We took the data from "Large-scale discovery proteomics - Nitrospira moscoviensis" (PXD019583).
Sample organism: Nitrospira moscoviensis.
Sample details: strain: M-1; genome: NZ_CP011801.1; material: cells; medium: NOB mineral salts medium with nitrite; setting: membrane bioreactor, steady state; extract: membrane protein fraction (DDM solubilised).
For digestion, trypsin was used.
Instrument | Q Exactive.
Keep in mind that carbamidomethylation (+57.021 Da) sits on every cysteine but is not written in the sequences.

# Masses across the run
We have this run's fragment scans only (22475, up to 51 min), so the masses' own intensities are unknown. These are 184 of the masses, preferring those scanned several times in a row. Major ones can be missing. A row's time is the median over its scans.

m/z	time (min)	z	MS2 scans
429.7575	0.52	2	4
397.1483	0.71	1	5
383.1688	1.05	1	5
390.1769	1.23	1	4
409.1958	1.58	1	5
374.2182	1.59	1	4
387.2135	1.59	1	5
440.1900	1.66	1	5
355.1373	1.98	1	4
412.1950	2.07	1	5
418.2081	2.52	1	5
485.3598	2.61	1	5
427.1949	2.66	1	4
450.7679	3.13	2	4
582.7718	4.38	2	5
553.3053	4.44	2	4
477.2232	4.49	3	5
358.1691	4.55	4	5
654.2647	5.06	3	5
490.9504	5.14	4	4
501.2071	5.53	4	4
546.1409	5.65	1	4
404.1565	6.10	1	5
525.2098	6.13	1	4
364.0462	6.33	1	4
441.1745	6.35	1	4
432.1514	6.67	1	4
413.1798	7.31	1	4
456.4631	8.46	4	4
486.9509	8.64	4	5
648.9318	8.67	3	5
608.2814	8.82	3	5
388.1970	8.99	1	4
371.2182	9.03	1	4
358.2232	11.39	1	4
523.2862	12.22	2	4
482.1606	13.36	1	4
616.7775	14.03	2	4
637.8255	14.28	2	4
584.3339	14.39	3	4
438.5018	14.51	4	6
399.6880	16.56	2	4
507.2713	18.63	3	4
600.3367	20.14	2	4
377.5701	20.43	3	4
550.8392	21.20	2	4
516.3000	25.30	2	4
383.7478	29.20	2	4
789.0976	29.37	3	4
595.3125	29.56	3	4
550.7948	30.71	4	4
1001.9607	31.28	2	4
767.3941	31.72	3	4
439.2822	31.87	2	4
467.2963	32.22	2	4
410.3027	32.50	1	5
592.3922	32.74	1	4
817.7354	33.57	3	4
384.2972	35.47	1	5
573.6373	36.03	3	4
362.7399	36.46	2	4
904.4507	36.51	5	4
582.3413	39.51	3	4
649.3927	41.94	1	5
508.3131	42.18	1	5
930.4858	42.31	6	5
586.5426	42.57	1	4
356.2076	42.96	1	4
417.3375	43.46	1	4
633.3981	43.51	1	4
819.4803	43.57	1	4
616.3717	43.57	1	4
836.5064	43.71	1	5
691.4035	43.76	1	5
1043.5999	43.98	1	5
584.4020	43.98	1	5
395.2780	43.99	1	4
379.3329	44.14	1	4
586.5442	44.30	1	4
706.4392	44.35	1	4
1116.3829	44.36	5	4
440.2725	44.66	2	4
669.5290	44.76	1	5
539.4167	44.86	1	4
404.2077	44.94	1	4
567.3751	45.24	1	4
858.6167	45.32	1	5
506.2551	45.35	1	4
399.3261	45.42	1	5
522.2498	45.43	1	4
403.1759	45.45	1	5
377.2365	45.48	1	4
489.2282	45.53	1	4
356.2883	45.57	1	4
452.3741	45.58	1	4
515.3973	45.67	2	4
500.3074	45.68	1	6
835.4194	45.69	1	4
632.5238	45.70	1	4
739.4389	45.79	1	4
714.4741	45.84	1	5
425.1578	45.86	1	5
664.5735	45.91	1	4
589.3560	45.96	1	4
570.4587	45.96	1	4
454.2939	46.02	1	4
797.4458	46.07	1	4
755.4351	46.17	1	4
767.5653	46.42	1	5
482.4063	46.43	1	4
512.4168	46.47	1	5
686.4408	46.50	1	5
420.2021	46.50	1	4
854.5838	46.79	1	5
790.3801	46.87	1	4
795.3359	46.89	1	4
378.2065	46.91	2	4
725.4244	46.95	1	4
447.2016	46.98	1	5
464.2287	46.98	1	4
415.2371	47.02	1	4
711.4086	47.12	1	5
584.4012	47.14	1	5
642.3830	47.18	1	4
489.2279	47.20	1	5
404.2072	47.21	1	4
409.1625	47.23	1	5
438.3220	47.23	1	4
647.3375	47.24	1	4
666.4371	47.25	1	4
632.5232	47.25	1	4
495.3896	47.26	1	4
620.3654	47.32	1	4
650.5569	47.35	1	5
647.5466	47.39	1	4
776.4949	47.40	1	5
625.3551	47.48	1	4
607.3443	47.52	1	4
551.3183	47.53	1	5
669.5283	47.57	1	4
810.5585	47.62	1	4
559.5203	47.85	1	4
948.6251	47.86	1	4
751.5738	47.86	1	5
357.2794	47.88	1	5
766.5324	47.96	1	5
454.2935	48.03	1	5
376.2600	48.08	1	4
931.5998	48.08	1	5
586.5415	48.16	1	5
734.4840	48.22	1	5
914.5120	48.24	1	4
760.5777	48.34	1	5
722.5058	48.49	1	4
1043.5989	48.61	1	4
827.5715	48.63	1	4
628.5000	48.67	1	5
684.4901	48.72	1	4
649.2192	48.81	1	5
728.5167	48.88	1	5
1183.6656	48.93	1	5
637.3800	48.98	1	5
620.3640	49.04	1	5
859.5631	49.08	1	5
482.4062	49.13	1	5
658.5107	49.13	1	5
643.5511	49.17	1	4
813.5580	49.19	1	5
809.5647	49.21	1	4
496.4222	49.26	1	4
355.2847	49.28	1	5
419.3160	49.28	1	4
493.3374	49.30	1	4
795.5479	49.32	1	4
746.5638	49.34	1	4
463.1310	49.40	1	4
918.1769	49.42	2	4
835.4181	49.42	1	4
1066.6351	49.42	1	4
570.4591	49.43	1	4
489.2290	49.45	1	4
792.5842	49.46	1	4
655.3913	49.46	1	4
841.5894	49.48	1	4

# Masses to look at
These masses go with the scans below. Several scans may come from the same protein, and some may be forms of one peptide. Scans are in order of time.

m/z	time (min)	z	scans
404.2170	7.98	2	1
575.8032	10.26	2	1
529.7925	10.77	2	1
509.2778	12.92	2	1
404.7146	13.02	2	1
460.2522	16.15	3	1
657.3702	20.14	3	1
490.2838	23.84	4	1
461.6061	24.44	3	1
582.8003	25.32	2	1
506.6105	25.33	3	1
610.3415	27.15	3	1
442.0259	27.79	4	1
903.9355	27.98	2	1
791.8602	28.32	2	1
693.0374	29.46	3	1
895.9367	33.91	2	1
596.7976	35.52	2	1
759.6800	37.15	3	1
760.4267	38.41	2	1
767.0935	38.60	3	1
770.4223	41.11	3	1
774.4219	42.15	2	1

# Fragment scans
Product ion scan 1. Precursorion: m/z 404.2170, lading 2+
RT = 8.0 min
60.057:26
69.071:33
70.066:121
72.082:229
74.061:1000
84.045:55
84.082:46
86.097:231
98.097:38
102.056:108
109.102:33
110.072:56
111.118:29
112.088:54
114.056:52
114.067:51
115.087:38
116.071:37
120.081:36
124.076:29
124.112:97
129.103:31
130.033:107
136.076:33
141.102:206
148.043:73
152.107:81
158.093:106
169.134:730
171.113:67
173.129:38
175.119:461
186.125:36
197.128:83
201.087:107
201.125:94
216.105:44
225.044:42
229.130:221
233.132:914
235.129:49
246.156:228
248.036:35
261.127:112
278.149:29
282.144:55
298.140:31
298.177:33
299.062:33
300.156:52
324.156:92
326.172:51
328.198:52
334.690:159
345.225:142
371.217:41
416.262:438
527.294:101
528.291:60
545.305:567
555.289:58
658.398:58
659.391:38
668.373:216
Sequence: not identified

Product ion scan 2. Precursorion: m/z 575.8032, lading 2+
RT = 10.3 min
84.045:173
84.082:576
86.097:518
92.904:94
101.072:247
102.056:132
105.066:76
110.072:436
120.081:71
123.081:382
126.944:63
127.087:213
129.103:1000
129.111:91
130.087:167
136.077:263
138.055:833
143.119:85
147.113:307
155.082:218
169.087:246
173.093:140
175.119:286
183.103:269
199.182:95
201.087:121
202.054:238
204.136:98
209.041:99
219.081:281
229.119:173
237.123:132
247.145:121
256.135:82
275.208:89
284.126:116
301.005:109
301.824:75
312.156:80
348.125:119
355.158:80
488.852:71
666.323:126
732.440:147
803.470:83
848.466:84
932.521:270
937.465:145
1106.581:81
Sequence: AM(ox)EAAMAALKK - 99%
Identified fragments: y1 (147.113), y2 (275.208), y7 (732.440), y8 (803.470), y9 (932.521), b2 (219.081), b3 (348.125), y1-H2O (129.103), y1-NH3 (130.087), b2-CH4SO (155.082), b3-CH4SO (284.126), E-H2O immonium (84.045), K-NH3 immonium (84.082), L/I immonium (86.097), E immonium (102.056)

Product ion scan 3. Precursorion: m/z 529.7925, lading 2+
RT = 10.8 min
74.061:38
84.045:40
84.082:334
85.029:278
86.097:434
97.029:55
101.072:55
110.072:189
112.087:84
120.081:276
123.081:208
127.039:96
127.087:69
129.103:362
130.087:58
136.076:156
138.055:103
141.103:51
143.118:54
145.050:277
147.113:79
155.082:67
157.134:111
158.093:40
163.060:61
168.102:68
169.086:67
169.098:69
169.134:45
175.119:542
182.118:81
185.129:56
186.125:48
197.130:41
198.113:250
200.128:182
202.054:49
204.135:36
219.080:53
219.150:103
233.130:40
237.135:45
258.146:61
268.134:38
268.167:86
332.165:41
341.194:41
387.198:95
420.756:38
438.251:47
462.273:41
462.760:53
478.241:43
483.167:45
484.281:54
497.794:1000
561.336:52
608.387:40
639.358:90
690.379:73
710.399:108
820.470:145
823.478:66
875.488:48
Sequence: no peptide assigned

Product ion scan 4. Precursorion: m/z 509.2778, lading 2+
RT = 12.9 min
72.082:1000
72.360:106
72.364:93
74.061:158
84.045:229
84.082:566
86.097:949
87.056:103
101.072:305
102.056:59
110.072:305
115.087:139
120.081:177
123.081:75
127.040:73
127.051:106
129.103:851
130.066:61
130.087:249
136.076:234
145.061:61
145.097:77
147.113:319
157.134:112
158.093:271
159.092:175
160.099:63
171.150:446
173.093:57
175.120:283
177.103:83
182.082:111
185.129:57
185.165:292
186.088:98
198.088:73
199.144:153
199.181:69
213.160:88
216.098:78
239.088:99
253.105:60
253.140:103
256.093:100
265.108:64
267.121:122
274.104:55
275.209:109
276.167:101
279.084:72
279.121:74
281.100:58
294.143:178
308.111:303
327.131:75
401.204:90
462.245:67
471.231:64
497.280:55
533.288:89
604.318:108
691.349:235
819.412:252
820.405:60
Sequence: VVQSAAWTR - 99%
Identified fragments: y1 (175.120), y2 (276.167), y3 (462.245), y4 (533.288), y5 (604.318), y6 (691.349), y7 (819.412), b2 (199.144), y1-NH3 (158.093), y7-H2O++ (401.204), a2 (171.150), V immonium (72.082), T immonium (74.061), Q-NH3 immonium (84.045), Q immonium (101.072), W immonium (159.092)

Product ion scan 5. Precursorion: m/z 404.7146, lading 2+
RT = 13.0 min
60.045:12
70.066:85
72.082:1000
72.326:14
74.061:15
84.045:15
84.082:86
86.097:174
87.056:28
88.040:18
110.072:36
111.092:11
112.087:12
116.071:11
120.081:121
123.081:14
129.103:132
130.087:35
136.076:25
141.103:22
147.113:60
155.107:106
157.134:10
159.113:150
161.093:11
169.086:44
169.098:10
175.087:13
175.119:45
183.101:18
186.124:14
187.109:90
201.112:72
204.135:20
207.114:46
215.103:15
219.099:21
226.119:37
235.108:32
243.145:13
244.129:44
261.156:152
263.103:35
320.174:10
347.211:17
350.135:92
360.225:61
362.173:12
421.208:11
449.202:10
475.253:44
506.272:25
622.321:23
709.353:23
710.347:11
Sequence: VSFDVNK - 99%
Identified fragments: y1 (147.113), y2 (261.156), y3 (360.225), y4 (475.253), y5 (622.321), y6 (709.353), b2 (187.109), b4 (449.202), y1-H2O (129.103), y1-NH3 (130.087), y2-H2O (243.145), y2-NH3 (244.129), b2-H2O (169.098), a2 (159.113), a4 (421.208), int SF-CO (207.114), int DV (215.103), int SF (235.108), int FD (263.103), int SFD (350.135), int FDV (362.173), S immonium (60.045), V immonium (72.082), K-NH3 immonium (84.082), N immonium (87.056), D immonium (88.040), F immonium (120.081)

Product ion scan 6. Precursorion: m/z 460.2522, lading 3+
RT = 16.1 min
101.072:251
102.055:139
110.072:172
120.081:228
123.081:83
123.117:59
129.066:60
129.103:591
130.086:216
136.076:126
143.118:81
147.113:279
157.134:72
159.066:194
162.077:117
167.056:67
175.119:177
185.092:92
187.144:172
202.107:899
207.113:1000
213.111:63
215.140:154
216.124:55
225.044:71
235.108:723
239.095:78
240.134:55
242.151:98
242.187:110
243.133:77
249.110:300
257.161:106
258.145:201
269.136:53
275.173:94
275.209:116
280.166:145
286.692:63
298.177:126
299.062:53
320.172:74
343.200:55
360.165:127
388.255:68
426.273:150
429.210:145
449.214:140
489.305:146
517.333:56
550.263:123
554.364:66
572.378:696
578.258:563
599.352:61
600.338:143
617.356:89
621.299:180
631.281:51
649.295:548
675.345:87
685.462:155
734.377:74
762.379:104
Sequence: RYEEALQTLQK - 99%
Identified fragments: y1 (147.113), y2 (275.173), y3 (388.255), y4 (489.305), y5 (617.356), b2 (320.172), b3 (449.214), b4 (578.258), b5 (649.295), b6 (762.379), y1-H2O (129.103), y1-NH3 (130.086), y2-H2O (257.161), y2-NH3 (258.145), y5-H2O (599.352), y5-NH3 (600.338), b5-H2O (631.281), a4 (550.263), a5 (621.299), int LQT (343.200), Q immonium (101.072), E immonium (102.055), Y immonium (136.076)

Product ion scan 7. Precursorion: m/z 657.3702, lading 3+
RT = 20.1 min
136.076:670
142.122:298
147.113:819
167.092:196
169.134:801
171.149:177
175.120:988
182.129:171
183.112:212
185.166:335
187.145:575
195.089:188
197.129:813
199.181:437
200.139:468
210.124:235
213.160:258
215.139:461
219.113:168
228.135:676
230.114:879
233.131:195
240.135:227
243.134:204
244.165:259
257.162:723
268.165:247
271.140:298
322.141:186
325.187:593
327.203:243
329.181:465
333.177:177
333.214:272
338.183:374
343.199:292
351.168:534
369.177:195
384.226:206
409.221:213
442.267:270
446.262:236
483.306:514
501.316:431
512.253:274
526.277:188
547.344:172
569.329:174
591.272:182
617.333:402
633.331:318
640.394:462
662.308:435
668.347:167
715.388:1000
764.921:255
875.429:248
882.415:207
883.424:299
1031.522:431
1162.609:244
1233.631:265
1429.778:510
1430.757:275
Sequence: ITQVVPVASQERDTLSVK - 99%
Identified fragments: y1 (147.113), y3 (333.214), y5 (547.344), y10 (1162.609), y11++ (617.333), y13 (1429.778), y13++ (715.388), y14++ (764.921), b2 (215.139), b3 (343.199), b4 (442.267), b2-H2O (197.129), b3-H2O (325.187), a2 (187.145), int PVA (268.165), int QVV (327.203), int TQV (329.181)

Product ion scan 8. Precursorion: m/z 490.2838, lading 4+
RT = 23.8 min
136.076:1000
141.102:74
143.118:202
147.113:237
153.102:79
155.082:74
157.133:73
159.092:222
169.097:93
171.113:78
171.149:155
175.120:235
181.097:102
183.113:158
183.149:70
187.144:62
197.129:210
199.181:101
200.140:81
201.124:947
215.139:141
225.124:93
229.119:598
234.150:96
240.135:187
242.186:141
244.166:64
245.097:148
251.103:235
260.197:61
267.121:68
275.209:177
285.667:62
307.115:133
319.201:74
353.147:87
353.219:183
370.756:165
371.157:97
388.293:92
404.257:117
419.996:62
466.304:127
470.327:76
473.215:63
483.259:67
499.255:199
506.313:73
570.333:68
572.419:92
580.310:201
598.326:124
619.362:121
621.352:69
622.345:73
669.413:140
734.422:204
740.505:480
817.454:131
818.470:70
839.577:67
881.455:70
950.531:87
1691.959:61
Sequence: VELDYPGSEKVPAALLKK as its M+1 isotope - 90%
Identified fragments: y1 (147.113), y2 (275.209), y3 (388.293), y5 (572.419), y7 (740.505), y7++ (370.756), y8 (839.577), y13++ (669.413), b2 (229.119), a2 (201.124), int PAA (240.135), int PAAL (353.219), int PGSE (371.157), int PAALL (466.304), int PGSEK (499.255), int PGSEKV (598.326), Y immonium (136.076)

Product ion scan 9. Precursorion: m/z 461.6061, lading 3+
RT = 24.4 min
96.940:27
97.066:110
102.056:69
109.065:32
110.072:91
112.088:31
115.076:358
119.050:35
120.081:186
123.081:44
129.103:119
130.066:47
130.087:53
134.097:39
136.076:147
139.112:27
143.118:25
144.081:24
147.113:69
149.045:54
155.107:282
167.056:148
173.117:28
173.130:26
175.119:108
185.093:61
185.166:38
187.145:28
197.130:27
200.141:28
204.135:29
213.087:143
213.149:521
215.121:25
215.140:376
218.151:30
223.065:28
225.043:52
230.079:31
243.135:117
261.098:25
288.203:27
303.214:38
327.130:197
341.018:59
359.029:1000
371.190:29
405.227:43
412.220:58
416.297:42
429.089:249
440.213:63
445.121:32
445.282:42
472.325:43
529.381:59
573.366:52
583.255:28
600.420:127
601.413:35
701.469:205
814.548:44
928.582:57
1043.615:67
Sequence: IEPDNLTALIRK - 99%
Identified fragments: y1 (147.113), y2 (303.214), y3 (416.297), y4 (529.381), y5 (600.420), y6 (701.469), y7 (814.548), y8 (928.582), y9 (1043.615), b2 (243.135), y1-H2O (129.103), y1-NH3 (130.087), y3-NH3++ (200.141), a2 (215.140), int PDN (327.130), int PDNL (440.213), E immonium (102.056), R-NH3 immonium (112.088)

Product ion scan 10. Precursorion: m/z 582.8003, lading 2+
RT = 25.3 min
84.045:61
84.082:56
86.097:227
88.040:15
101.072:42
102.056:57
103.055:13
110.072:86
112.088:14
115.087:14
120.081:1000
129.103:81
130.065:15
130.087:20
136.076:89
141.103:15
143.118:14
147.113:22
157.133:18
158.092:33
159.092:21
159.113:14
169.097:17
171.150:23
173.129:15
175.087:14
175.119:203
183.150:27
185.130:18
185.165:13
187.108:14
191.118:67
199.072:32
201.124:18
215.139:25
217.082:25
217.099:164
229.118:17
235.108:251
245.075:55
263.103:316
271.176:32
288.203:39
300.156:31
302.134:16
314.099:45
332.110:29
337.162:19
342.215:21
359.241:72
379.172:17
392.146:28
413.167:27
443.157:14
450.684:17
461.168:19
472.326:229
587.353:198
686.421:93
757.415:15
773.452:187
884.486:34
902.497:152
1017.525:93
Sequence: FDESVDLALR - 99%
Identified fragments: y1 (175.119), y2 (288.203), y3 (359.241), y4 (472.326), y5 (587.353), y6 (686.421), y7 (773.452), y8 (902.497), y9 (1017.525), b2 (263.103), b3 (392.146), y1-NH3 (158.092), y2-NH3 (271.176), y3-NH3 (342.215), y8-H2O (884.486), b4-H2O (461.168), a2 (235.108), int LA-CO (157.133), int SV-CO (159.113), int SV-H2O (169.097), int LA (185.130), int SV (187.108), int ES-H2O (199.072), int DL-CO (201.124), int ES (217.082), int DL (229.118), int DE (245.075), int DLA (300.156), int SVD (302.134), int DES-H2O (314.099), int DES (332.110), E-H2O immonium (84.045), L/I immonium (86.097), D immonium (88.040), E immonium (102.056), R-NH3 immonium (112.088), F immonium (120.081)

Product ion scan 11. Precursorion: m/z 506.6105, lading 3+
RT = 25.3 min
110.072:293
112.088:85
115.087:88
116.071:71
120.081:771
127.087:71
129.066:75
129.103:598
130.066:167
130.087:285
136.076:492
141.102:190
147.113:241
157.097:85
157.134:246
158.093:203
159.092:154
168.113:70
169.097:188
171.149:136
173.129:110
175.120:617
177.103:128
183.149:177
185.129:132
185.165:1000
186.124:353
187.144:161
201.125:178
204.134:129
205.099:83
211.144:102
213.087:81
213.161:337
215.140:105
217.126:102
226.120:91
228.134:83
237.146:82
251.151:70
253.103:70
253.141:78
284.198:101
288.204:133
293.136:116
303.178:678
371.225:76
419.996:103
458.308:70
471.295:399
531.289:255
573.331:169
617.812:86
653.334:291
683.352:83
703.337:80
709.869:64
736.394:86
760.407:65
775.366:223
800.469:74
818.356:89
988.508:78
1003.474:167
Sequence: VLALFRDGDLDGAR - 99%
Identified fragments: y1 (175.120), y3 (303.178), y5 (531.289), y7 (703.337), y8 (818.356), y11++ (617.812), y12++ (653.334), y13++ (709.869), b2 (213.161), b3 (284.198), y1-NH3 (158.093), a2 (185.165), R-NH3 immonium (112.088), F immonium (120.081)

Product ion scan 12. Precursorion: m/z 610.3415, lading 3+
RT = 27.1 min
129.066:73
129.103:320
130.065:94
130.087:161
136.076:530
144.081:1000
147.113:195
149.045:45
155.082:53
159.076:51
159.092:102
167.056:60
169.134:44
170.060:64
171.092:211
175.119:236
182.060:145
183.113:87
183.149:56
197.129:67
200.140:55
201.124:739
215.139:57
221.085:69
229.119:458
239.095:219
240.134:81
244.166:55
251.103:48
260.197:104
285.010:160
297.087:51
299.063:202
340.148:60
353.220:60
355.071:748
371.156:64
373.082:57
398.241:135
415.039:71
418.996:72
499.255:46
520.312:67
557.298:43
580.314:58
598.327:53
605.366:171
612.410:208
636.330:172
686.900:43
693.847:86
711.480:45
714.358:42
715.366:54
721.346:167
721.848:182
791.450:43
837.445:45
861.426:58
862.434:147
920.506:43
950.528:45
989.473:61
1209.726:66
Sequence: VELDYPGSEKVPAALLK - 90%
Identified fragments: y1 (147.113), y2 (260.197), y6 (612.410), y7 (711.480), y12 (1209.726), y12++ (605.366), y13++ (686.900), b2 (229.119), y1-H2O (129.103), y1-NH3 (130.087), a2 (201.124), int PAA (240.134), int PAAL (353.220), int PGSE (371.156), int PGSEK (499.255), Y immonium (136.076)

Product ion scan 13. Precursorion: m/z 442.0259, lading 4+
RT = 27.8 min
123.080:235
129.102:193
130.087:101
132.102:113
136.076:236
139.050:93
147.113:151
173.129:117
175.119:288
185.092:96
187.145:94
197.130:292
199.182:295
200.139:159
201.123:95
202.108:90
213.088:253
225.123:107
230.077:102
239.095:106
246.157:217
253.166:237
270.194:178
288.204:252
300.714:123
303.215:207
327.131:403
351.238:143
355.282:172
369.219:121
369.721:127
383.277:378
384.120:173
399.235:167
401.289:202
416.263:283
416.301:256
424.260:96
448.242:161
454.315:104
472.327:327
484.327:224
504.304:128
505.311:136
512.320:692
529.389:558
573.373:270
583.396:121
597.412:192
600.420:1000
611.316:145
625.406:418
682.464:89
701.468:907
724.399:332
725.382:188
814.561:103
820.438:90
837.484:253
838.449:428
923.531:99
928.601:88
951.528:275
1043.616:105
Compared with scan 9, the neutral mass is about 382.28 Da heavier. Recurring here: scan 9's y2, y3, y4, y5, y6, y7, y8 and y9. Moved by the same mass: that scan's b2 to 625.406 (b5 here).
Sequence: ILRIEPDNLTALIRK - 98%
Identified fragments: y1 (147.113), y2 (303.215), y3 (416.301), y4 (529.389), y5 (600.420), y5++ (300.714), y6 (701.468), y6++ (351.238), y7 (814.561), y8 (928.601), y9 (1043.616), b3 (383.277), b5 (625.406), b7 (837.484), b8 (951.528), y1-H2O (129.102), y1-NH3 (130.087), y3-NH3++ (200.139), y5-NH3 (583.396), a2 (199.182), a3 (355.282), a5 (597.412), a8 (923.531), int PD-CO (185.092), int PD (213.088), int DN (230.077), int LR (270.194), int PDN (327.131), int RIE (399.235), int ALIR (454.315), int LRIE (512.320)

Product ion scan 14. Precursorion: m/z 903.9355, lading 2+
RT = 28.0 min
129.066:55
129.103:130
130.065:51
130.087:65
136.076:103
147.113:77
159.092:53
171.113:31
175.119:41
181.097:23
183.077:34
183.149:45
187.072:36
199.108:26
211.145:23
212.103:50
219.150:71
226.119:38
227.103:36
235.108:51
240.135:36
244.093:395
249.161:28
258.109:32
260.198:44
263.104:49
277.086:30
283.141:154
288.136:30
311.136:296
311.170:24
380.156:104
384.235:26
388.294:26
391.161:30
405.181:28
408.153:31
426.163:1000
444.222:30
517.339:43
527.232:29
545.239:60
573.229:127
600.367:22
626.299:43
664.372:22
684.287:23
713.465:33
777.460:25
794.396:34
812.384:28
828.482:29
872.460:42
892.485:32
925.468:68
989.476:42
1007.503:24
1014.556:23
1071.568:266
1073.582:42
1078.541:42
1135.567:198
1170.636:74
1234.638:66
Sequence: (pyro)-QAGADFVGADDLM(ox)EKIK - 99%
Identified fragments: y1 (147.113), y2 (260.198), y3 (388.294), y4 (517.339), y5 (664.372), y6 (777.460), y7 (892.485), y8 (1007.503), y9 (1078.541), y10 (1135.567), y11 (1234.638), b2 (183.077), b4 (311.136), b5 (426.163), b6 (573.229), y1-H2O (129.103), y1-NH3 (130.087), y7-CH4SO (828.482), y9-CH4SO (1014.556), y10-CH4SO (1071.568), y11-CH4SO (1170.636), b5-H2O (408.153), a3 (212.103), a4 (283.141), a6 (545.239), int AG (129.066), int AD (187.072), int DF-CO (235.108), int GAD (244.093), int DF (263.104), int M(ox)E (277.086), int GADF (391.161), int M(ox)EK (405.181)

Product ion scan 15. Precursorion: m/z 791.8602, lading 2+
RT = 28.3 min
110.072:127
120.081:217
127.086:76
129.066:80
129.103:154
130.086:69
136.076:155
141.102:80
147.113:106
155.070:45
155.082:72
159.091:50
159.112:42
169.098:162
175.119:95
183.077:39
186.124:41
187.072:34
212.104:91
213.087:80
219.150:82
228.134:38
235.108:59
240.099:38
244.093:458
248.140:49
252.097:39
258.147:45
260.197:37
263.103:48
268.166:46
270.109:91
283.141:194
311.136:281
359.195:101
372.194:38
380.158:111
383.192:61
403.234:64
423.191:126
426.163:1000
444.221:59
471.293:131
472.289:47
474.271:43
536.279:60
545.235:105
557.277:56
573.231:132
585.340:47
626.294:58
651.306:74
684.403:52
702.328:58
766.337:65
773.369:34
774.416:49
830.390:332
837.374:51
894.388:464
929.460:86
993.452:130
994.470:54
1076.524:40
Sequence: QAGADFVGADDLM(ox)EK - 99%
Identified fragments: y1 (147.113), y3 (423.191), y4 (536.279), y5 (651.306), y6 (766.337), y7 (837.374), y8 (894.388), y9 (993.452), y1-H2O (129.103), y1-NH3 (130.086), y2-H2O (258.147), y3-CH4SO (359.195), y7-CH4SO (773.369), y8-CH4SO (830.390), y9-CH4SO (929.460), y10-CH4SO (1076.524), b2-NH3 (183.077), b3-NH3 (240.099), b4-NH3 (311.136), b5-NH3 (426.163), b6-NH3 (573.231), int AG (129.066), int AD (187.072), int VGA (228.134), int DF-CO (235.108), int GAD (244.093), int DF (263.103), F immonium (120.081)

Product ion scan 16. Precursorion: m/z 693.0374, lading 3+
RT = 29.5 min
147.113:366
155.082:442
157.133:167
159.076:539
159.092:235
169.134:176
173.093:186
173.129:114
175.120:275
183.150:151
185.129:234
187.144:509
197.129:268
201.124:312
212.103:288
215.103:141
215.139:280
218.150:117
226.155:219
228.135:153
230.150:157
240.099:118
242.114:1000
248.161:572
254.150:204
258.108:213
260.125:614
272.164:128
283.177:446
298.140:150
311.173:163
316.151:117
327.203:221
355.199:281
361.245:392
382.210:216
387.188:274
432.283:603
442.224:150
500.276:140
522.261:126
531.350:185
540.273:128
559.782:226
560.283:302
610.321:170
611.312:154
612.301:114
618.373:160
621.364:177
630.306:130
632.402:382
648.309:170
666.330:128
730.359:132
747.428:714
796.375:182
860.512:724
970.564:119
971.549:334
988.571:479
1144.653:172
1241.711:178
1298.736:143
Sequence: SATISSTMGPGVQLDTVALTK - 99%
Identified fragments: y1 (147.113), y2 (248.161), y3 (361.245), y4 (432.283), y5 (531.350), y6 (632.402), y7 (747.428), y8 (860.512), y9 (988.571), y11 (1144.653), y12 (1241.711), y12++ (621.364), y13 (1298.736), b2 (159.076), b3 (260.125), y2-H2O (230.150), y9-H2O (970.564), y9-NH3 (971.549), b3-H2O (242.114), b4-H2O (355.199), b7-H2O (630.306), int GP (155.082), int AL-CO (157.133), int AT (173.093), int IS-CO (173.129), int AL (185.129), int TI-CO (187.144), int TI-H2O (197.129), int IS (201.124), int GPG (212.103), int TI (215.139), int VQ (228.135), int PGV (254.150), int TVA (272.164), int DTV-H2O (298.140), int GPGV (311.173), int DTV (316.151), int PGVQ (382.210), int DTVA (387.188), int PGVQLD (610.321)

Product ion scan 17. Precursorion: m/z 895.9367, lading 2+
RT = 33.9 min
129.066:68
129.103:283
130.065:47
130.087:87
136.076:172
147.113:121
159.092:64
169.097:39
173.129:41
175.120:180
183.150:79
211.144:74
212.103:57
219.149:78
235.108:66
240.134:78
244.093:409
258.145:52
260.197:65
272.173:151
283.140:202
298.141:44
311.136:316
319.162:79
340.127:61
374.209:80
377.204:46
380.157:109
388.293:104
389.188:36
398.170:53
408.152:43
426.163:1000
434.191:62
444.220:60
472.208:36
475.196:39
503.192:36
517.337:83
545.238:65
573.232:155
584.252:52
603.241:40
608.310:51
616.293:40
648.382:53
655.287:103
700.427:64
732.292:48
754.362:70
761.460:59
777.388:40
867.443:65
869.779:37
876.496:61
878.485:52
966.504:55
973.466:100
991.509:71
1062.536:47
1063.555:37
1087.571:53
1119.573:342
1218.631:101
Against scan 14, the neutral mass is about 16.00 Da lighter. Recurring here: that scan's b4, b5, b6, y1, y2, y3 and y4. Shifted by that mass: that scan's y5 to 648.382, y6 to 761.460, y7 to 876.496, y8 to 991.509, y10 to 1119.573.
Sequence: (pyro)-QAGADFVGADDLMEKIK - 99%
Identified fragments: y1 (147.113), y2 (260.197), y3 (388.293), y4 (517.337), y5 (648.382), y6 (761.460), y7 (876.496), y8 (991.509), y10 (1119.573), y11 (1218.631), b4 (311.136), b5 (426.163), b6 (573.232), y1-H2O (129.103), y1-NH3 (130.087), b5-H2O (408.152), a3 (212.103), a4 (283.140), a5 (398.170), a6 (545.238), int AG (129.066), int EK-H2O (240.134), int GAD (244.093), int EK (258.145), int MEK (389.188)

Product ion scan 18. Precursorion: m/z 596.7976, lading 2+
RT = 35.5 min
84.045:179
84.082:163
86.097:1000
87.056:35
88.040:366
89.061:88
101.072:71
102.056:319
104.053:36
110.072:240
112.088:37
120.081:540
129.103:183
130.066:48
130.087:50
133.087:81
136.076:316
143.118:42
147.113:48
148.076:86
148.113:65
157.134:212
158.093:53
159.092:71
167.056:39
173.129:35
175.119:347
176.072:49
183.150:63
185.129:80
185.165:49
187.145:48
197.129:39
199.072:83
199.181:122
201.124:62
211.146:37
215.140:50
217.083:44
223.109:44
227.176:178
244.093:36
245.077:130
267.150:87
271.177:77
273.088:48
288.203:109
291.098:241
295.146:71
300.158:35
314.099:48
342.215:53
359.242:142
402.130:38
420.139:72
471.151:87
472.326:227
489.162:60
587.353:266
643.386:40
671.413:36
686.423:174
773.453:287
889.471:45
Relative to scan 10, this peptide measures about 27.99 Da heavier. Recurring here: scan 10's y1, y2, y3, y4, y5, y6 and y7. Moved by the same mass: that scan's b2 to 291.098, b3 to 420.139.
Sequence: (fo)-FDESVDLALR - 85%
Identified fragments: y1 (175.119), y2 (288.203), y3 (359.242), y4 (472.326), y5 (587.353), y6 (686.423), y7 (773.453), b1 (176.072), b2 (291.098), b3 (420.139), y1-NH3 (158.093), y2-NH3 (271.177), y3-NH3 (342.215), b2-H2O (273.088), b3-H2O (402.130), b4-H2O (489.162), a1 (148.076), int LA-CO (157.134), int LA (185.129), int ES-H2O (199.072), int ES (217.083), int DE (245.077), int DLA (300.158), E-H2O immonium (84.045), L/I immonium (86.097), D immonium (88.040), E immonium (102.056), R-NH3 immonium (112.088), F immonium (120.081)

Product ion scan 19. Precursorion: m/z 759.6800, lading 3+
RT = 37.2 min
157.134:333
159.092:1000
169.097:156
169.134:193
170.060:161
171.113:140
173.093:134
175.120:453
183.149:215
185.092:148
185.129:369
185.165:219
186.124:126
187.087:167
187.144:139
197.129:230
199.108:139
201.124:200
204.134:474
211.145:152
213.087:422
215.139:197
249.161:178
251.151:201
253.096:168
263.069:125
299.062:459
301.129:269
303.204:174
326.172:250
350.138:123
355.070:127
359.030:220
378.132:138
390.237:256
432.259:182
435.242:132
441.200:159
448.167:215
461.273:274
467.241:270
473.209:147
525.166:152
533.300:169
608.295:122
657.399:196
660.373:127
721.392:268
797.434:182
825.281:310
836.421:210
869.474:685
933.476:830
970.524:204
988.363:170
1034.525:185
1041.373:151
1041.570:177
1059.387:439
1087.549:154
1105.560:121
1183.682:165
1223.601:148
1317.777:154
Sequence: GGWM(ox)DFDYAIATPDLM(ox)ASVGK - 99%
Identified fragments: y2 (204.134), y3 (303.204), y4 (390.237), y5 (461.273), y7 (721.392), y8 (836.421), y9 (933.476), y9++ (467.241), y10 (1034.525), y11 (1105.560), b3 (301.129), b4 (448.167), b7 (825.281), b8 (988.363), b9 (1059.387), y2-H2O (186.124), y7-CH4SO (657.399), y9-CH4SO (869.474), y9-CH4SO++ (435.242), y10-CH4SO (970.524), y11-H2O (1087.549), b9-H2O (1041.373), int PDL (326.172), int DYA (350.138), int DFD (378.132), int PDLM(ox) (473.209), int M(ox)DFD (525.166), W immonium (159.092)

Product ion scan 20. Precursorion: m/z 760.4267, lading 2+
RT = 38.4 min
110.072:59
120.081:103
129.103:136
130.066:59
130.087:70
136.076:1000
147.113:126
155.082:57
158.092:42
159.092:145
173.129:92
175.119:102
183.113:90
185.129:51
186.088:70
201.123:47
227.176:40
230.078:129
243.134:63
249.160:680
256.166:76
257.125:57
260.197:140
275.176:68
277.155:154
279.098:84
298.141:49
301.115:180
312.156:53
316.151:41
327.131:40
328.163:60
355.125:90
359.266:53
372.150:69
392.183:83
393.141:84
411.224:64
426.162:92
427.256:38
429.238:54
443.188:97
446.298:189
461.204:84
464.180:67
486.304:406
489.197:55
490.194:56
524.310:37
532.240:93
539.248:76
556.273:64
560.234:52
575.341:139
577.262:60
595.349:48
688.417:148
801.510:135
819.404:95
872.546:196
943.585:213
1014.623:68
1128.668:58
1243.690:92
Sequence: LYDNAAAIIESVIK - 99%
Identified fragments: y1 (147.113), y2 (260.197), y3 (359.266), y4 (446.298), y5 (575.341), y7 (801.510), y8 (872.546), y9 (943.585), y10 (1014.623), y11 (1128.668), y12 (1243.690), b2 (277.155), b3 (392.183), b5 (577.262), y1-H2O (129.103), y1-NH3 (130.087), b4-NH3 (489.197), b5-NH3 (560.234), a2 (249.160), int NA-CO (158.092), int AI (185.129), int NA (186.088), int II (227.176), int DN (230.078), int IE (243.134), int AAI (256.166), int NAA (257.125), int YD (279.098), int ESV-H2O (298.141), int DNA (301.115), int ESV (316.151), int NAAA (328.163), int DNAA (372.150), int YDN (393.141), int AIIE (427.256), int IESV (429.238), int YDNA (464.180), Y immonium (136.076)

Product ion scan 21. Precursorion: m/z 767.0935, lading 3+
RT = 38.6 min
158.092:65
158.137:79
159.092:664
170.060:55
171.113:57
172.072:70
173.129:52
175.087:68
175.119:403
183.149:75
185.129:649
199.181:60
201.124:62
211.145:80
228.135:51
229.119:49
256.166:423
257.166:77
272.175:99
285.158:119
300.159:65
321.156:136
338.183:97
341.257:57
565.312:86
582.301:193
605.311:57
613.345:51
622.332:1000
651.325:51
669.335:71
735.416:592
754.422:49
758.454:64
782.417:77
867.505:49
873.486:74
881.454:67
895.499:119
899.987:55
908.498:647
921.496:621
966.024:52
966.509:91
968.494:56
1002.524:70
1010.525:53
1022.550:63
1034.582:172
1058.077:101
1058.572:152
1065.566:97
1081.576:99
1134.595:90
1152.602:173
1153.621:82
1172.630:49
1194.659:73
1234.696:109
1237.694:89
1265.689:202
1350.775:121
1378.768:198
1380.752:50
Sequence: ALAIDPNRVDSLLWLGNIYR - 99%
Identified fragments: y1 (175.119), y2 (338.183), y4 (565.312), y5 (622.332), y6 (735.416), y7 (921.496), y8 (1034.582), y10 (1234.696), y15++ (908.498), y17++ (1022.550), y18++ (1058.077), b2 (185.129), b3 (256.166), b10 (1065.566), b11 (1152.602), b12 (1265.689), b13 (1378.768), y1-NH3 (158.092), y2-NH3 (321.156), y5-NH3 (605.311), y15-NH3++ (899.987), b11-H2O (1134.595), a12 (1237.694), a13 (1350.775), int LG (171.113), int GN (172.072), int SL-CO (173.129), int SL (201.124), int NI (228.135), int ID (229.119), int LGN (285.158), int PNRVD (582.301), int PNRVDS (669.335), W immonium (159.092), y18++ isotope (1058.572)

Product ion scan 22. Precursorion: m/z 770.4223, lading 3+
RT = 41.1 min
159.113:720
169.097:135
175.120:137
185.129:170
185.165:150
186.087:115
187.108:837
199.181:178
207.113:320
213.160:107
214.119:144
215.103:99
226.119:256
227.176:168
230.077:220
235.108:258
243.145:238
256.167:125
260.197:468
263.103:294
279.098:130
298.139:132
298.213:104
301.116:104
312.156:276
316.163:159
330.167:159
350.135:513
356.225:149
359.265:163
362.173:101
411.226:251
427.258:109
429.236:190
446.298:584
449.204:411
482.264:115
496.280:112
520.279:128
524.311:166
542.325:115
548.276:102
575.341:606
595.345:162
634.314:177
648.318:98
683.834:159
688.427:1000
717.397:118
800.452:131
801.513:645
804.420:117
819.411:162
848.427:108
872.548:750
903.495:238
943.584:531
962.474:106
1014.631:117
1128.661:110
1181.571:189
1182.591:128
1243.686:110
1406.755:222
Compared with scan 20, the neutral mass is about 789.41 Da heavier. Recurring here: that scan's y4, y5, y7, y8, y9, y10, y11 and y12.
Sequence: VSFDVNKLYDNAAAIIESVIK - 99%
Identified fragments: y2 (260.197), y3 (359.265), y4 (446.298), y5 (575.341), y6 (688.427), y7 (801.513), y8 (872.548), y9 (943.584), y10 (1014.631), y11 (1128.661), y12 (1243.686), y13 (1406.755), b2 (187.108), b4 (449.204), b5 (548.276), b8 (903.495), b11++ (648.318), b12++ (683.834), b2-H2O (169.097), b3-H2O (316.163), a2 (159.113), a5 (520.279), int AI (185.129), int VI-CO (185.165), int NA (186.087), int II-CO (199.181), int SF-CO (207.113), int VI (213.160), int VN (214.119), int DV (215.103), int II (227.176), int DN (230.077), int SF (235.108), int NK (243.145), int AAI (256.167), int FD (263.103), int YD (279.098), int AII (298.213), int DNA (301.116), int IES-H2O (312.156), int IES (330.167), int SFD (350.135), int FDV (362.173), int AIIE (427.258), int IESV (429.236)

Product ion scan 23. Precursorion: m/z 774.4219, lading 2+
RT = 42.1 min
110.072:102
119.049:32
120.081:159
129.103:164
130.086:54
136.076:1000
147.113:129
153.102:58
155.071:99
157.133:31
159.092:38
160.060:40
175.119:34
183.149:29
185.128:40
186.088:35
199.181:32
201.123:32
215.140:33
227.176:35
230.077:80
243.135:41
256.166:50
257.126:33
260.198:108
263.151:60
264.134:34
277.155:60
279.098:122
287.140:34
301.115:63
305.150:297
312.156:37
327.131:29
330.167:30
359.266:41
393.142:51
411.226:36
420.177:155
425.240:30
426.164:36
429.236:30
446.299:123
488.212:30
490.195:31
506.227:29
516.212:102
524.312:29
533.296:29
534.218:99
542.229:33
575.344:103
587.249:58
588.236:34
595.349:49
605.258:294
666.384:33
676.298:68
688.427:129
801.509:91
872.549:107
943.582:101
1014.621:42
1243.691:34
Compared with scan 20, the neutral mass is about 27.99 Da heavier. Shared peaks include that scan's y3, y4, y5, y7, y8, y9, y10 and y12. Moved by the same mass: that scan's b2 to 305.150, b3 to 420.177, b5 to 605.258.
Sequence: (fo)-LYDNAAAIIESVIK - 80%
Identified fragments: y1 (147.113), y2 (260.198), y3 (359.266), y4 (446.299), y5 (575.344), y6 (688.427), y7 (801.509), y8 (872.549), y9 (943.582), y10 (1014.621), y12 (1243.691), b2 (305.150), b3 (420.177), b4 (534.218), b5 (605.258), b6 (676.298), y1-H2O (129.103), y1-NH3 (130.086), b2-H2O (287.140), b4-H2O (516.212), b5-H2O (587.249), b5-NH3 (588.236), a2 (277.155), a4 (506.227), int AI-CO (157.133), int AI (185.128), int NA (186.088), int II-CO (199.181), int IE-CO (215.140), int II (227.176), int DN (230.077), int IE (243.135), int AAI (256.166), int NAA (257.126), int YD (279.098), int DNA (301.115), int IES-H2O (312.156), int IES (330.167), int YDN (393.142), int IESV (429.236), Y immonium (136.076)

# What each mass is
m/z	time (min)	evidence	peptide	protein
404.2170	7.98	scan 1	not assigned	-
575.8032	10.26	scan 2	AM(ox)EAAMAALKK	Putative Tol-Pal system protein YbgF (Modular protein) (A0A0K2GGL8)
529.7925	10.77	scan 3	not assigned	-
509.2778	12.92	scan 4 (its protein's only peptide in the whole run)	VVQSAAWTR	histidine kinase (A0A0K2G6N8) (rests on one peptide)
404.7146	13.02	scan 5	VSFDVNK	rplA
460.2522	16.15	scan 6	RYEEALQTLQK	Uncharacterized protein (A0A0K2G8Y3)
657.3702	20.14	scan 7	ITQVVPVASQERDTLSVK	nuoM
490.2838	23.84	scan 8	VELDYPGSEKVPAALLKK as its M+1 isotope	Putative Tol-Pal system protein YbgF (Modular protein) (A0A0K2GGL8)
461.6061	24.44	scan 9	IEPDNLTALIRK	Uncharacterized protein (A0A0K2G8Y3)
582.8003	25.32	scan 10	FDESVDLALR	rplA
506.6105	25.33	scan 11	VLALFRDGDLDGAR	Putative Tol-Pal system protein YbgF (Modular protein) (A0A0K2GGL8)
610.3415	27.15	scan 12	VELDYPGSEKVPAALLK	Putative Tol-Pal system protein YbgF (Modular protein) (A0A0K2GGL8)
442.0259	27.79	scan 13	ILRIEPDNLTALIRK	Uncharacterized protein (A0A0K2G8Y3)
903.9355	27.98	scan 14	(pyro)-QAGADFVGADDLM(ox)EKIK	rplA
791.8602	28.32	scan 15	QAGADFVGADDLM(ox)EK	rplA
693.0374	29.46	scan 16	SATISSTMGPGVQLDTVALTK	rplA
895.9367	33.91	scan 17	(pyro)-QAGADFVGADDLMEKIK	rplA
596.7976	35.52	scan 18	(fo)-FDESVDLALR	rplA
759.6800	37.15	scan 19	GGWM(ox)DFDYAIATPDLM(ox)ASVGK	rplA
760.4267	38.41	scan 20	LYDNAAAIIESVIK	rplA
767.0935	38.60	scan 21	ALAIDPNRVDSLLWLGNIYR	Uncharacterized protein (A0A0K2G8Y3)
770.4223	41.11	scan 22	VSFDVNKLYDNAAAIIESVIK	rplA
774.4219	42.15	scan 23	(fo)-LYDNAAAIIESVIK (uncertain)	rplA, if the peptide is right

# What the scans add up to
- Scans 2, 8, 11 and 12: 4 peptides of Putative Tol-Pal system protein YbgF (Modular protein) (NITMOv2_3694, A0A0K2GGL8). These scans cover residues 156-166, 412-425 and 468-485 of its 529 residues.
- Scans 5, 10, 14, 15, 16, 17, 18, 19, 20 and 22: 8 peptides of Large ribosomal subunit protein uL1 (rplA, A0A0K2G9K8). These scans cover residues 34-43, 85-122, 174-194 and 207-227 of its 230 residues. Scan 23 may belong here too.
- Scans 6, 9, 13 and 21: 4 peptides of Uncharacterized protein (NITMOv2_0971, A0A0K2G8Y3). These scans cover residues 112-131 and 169-194 of its 465 residues.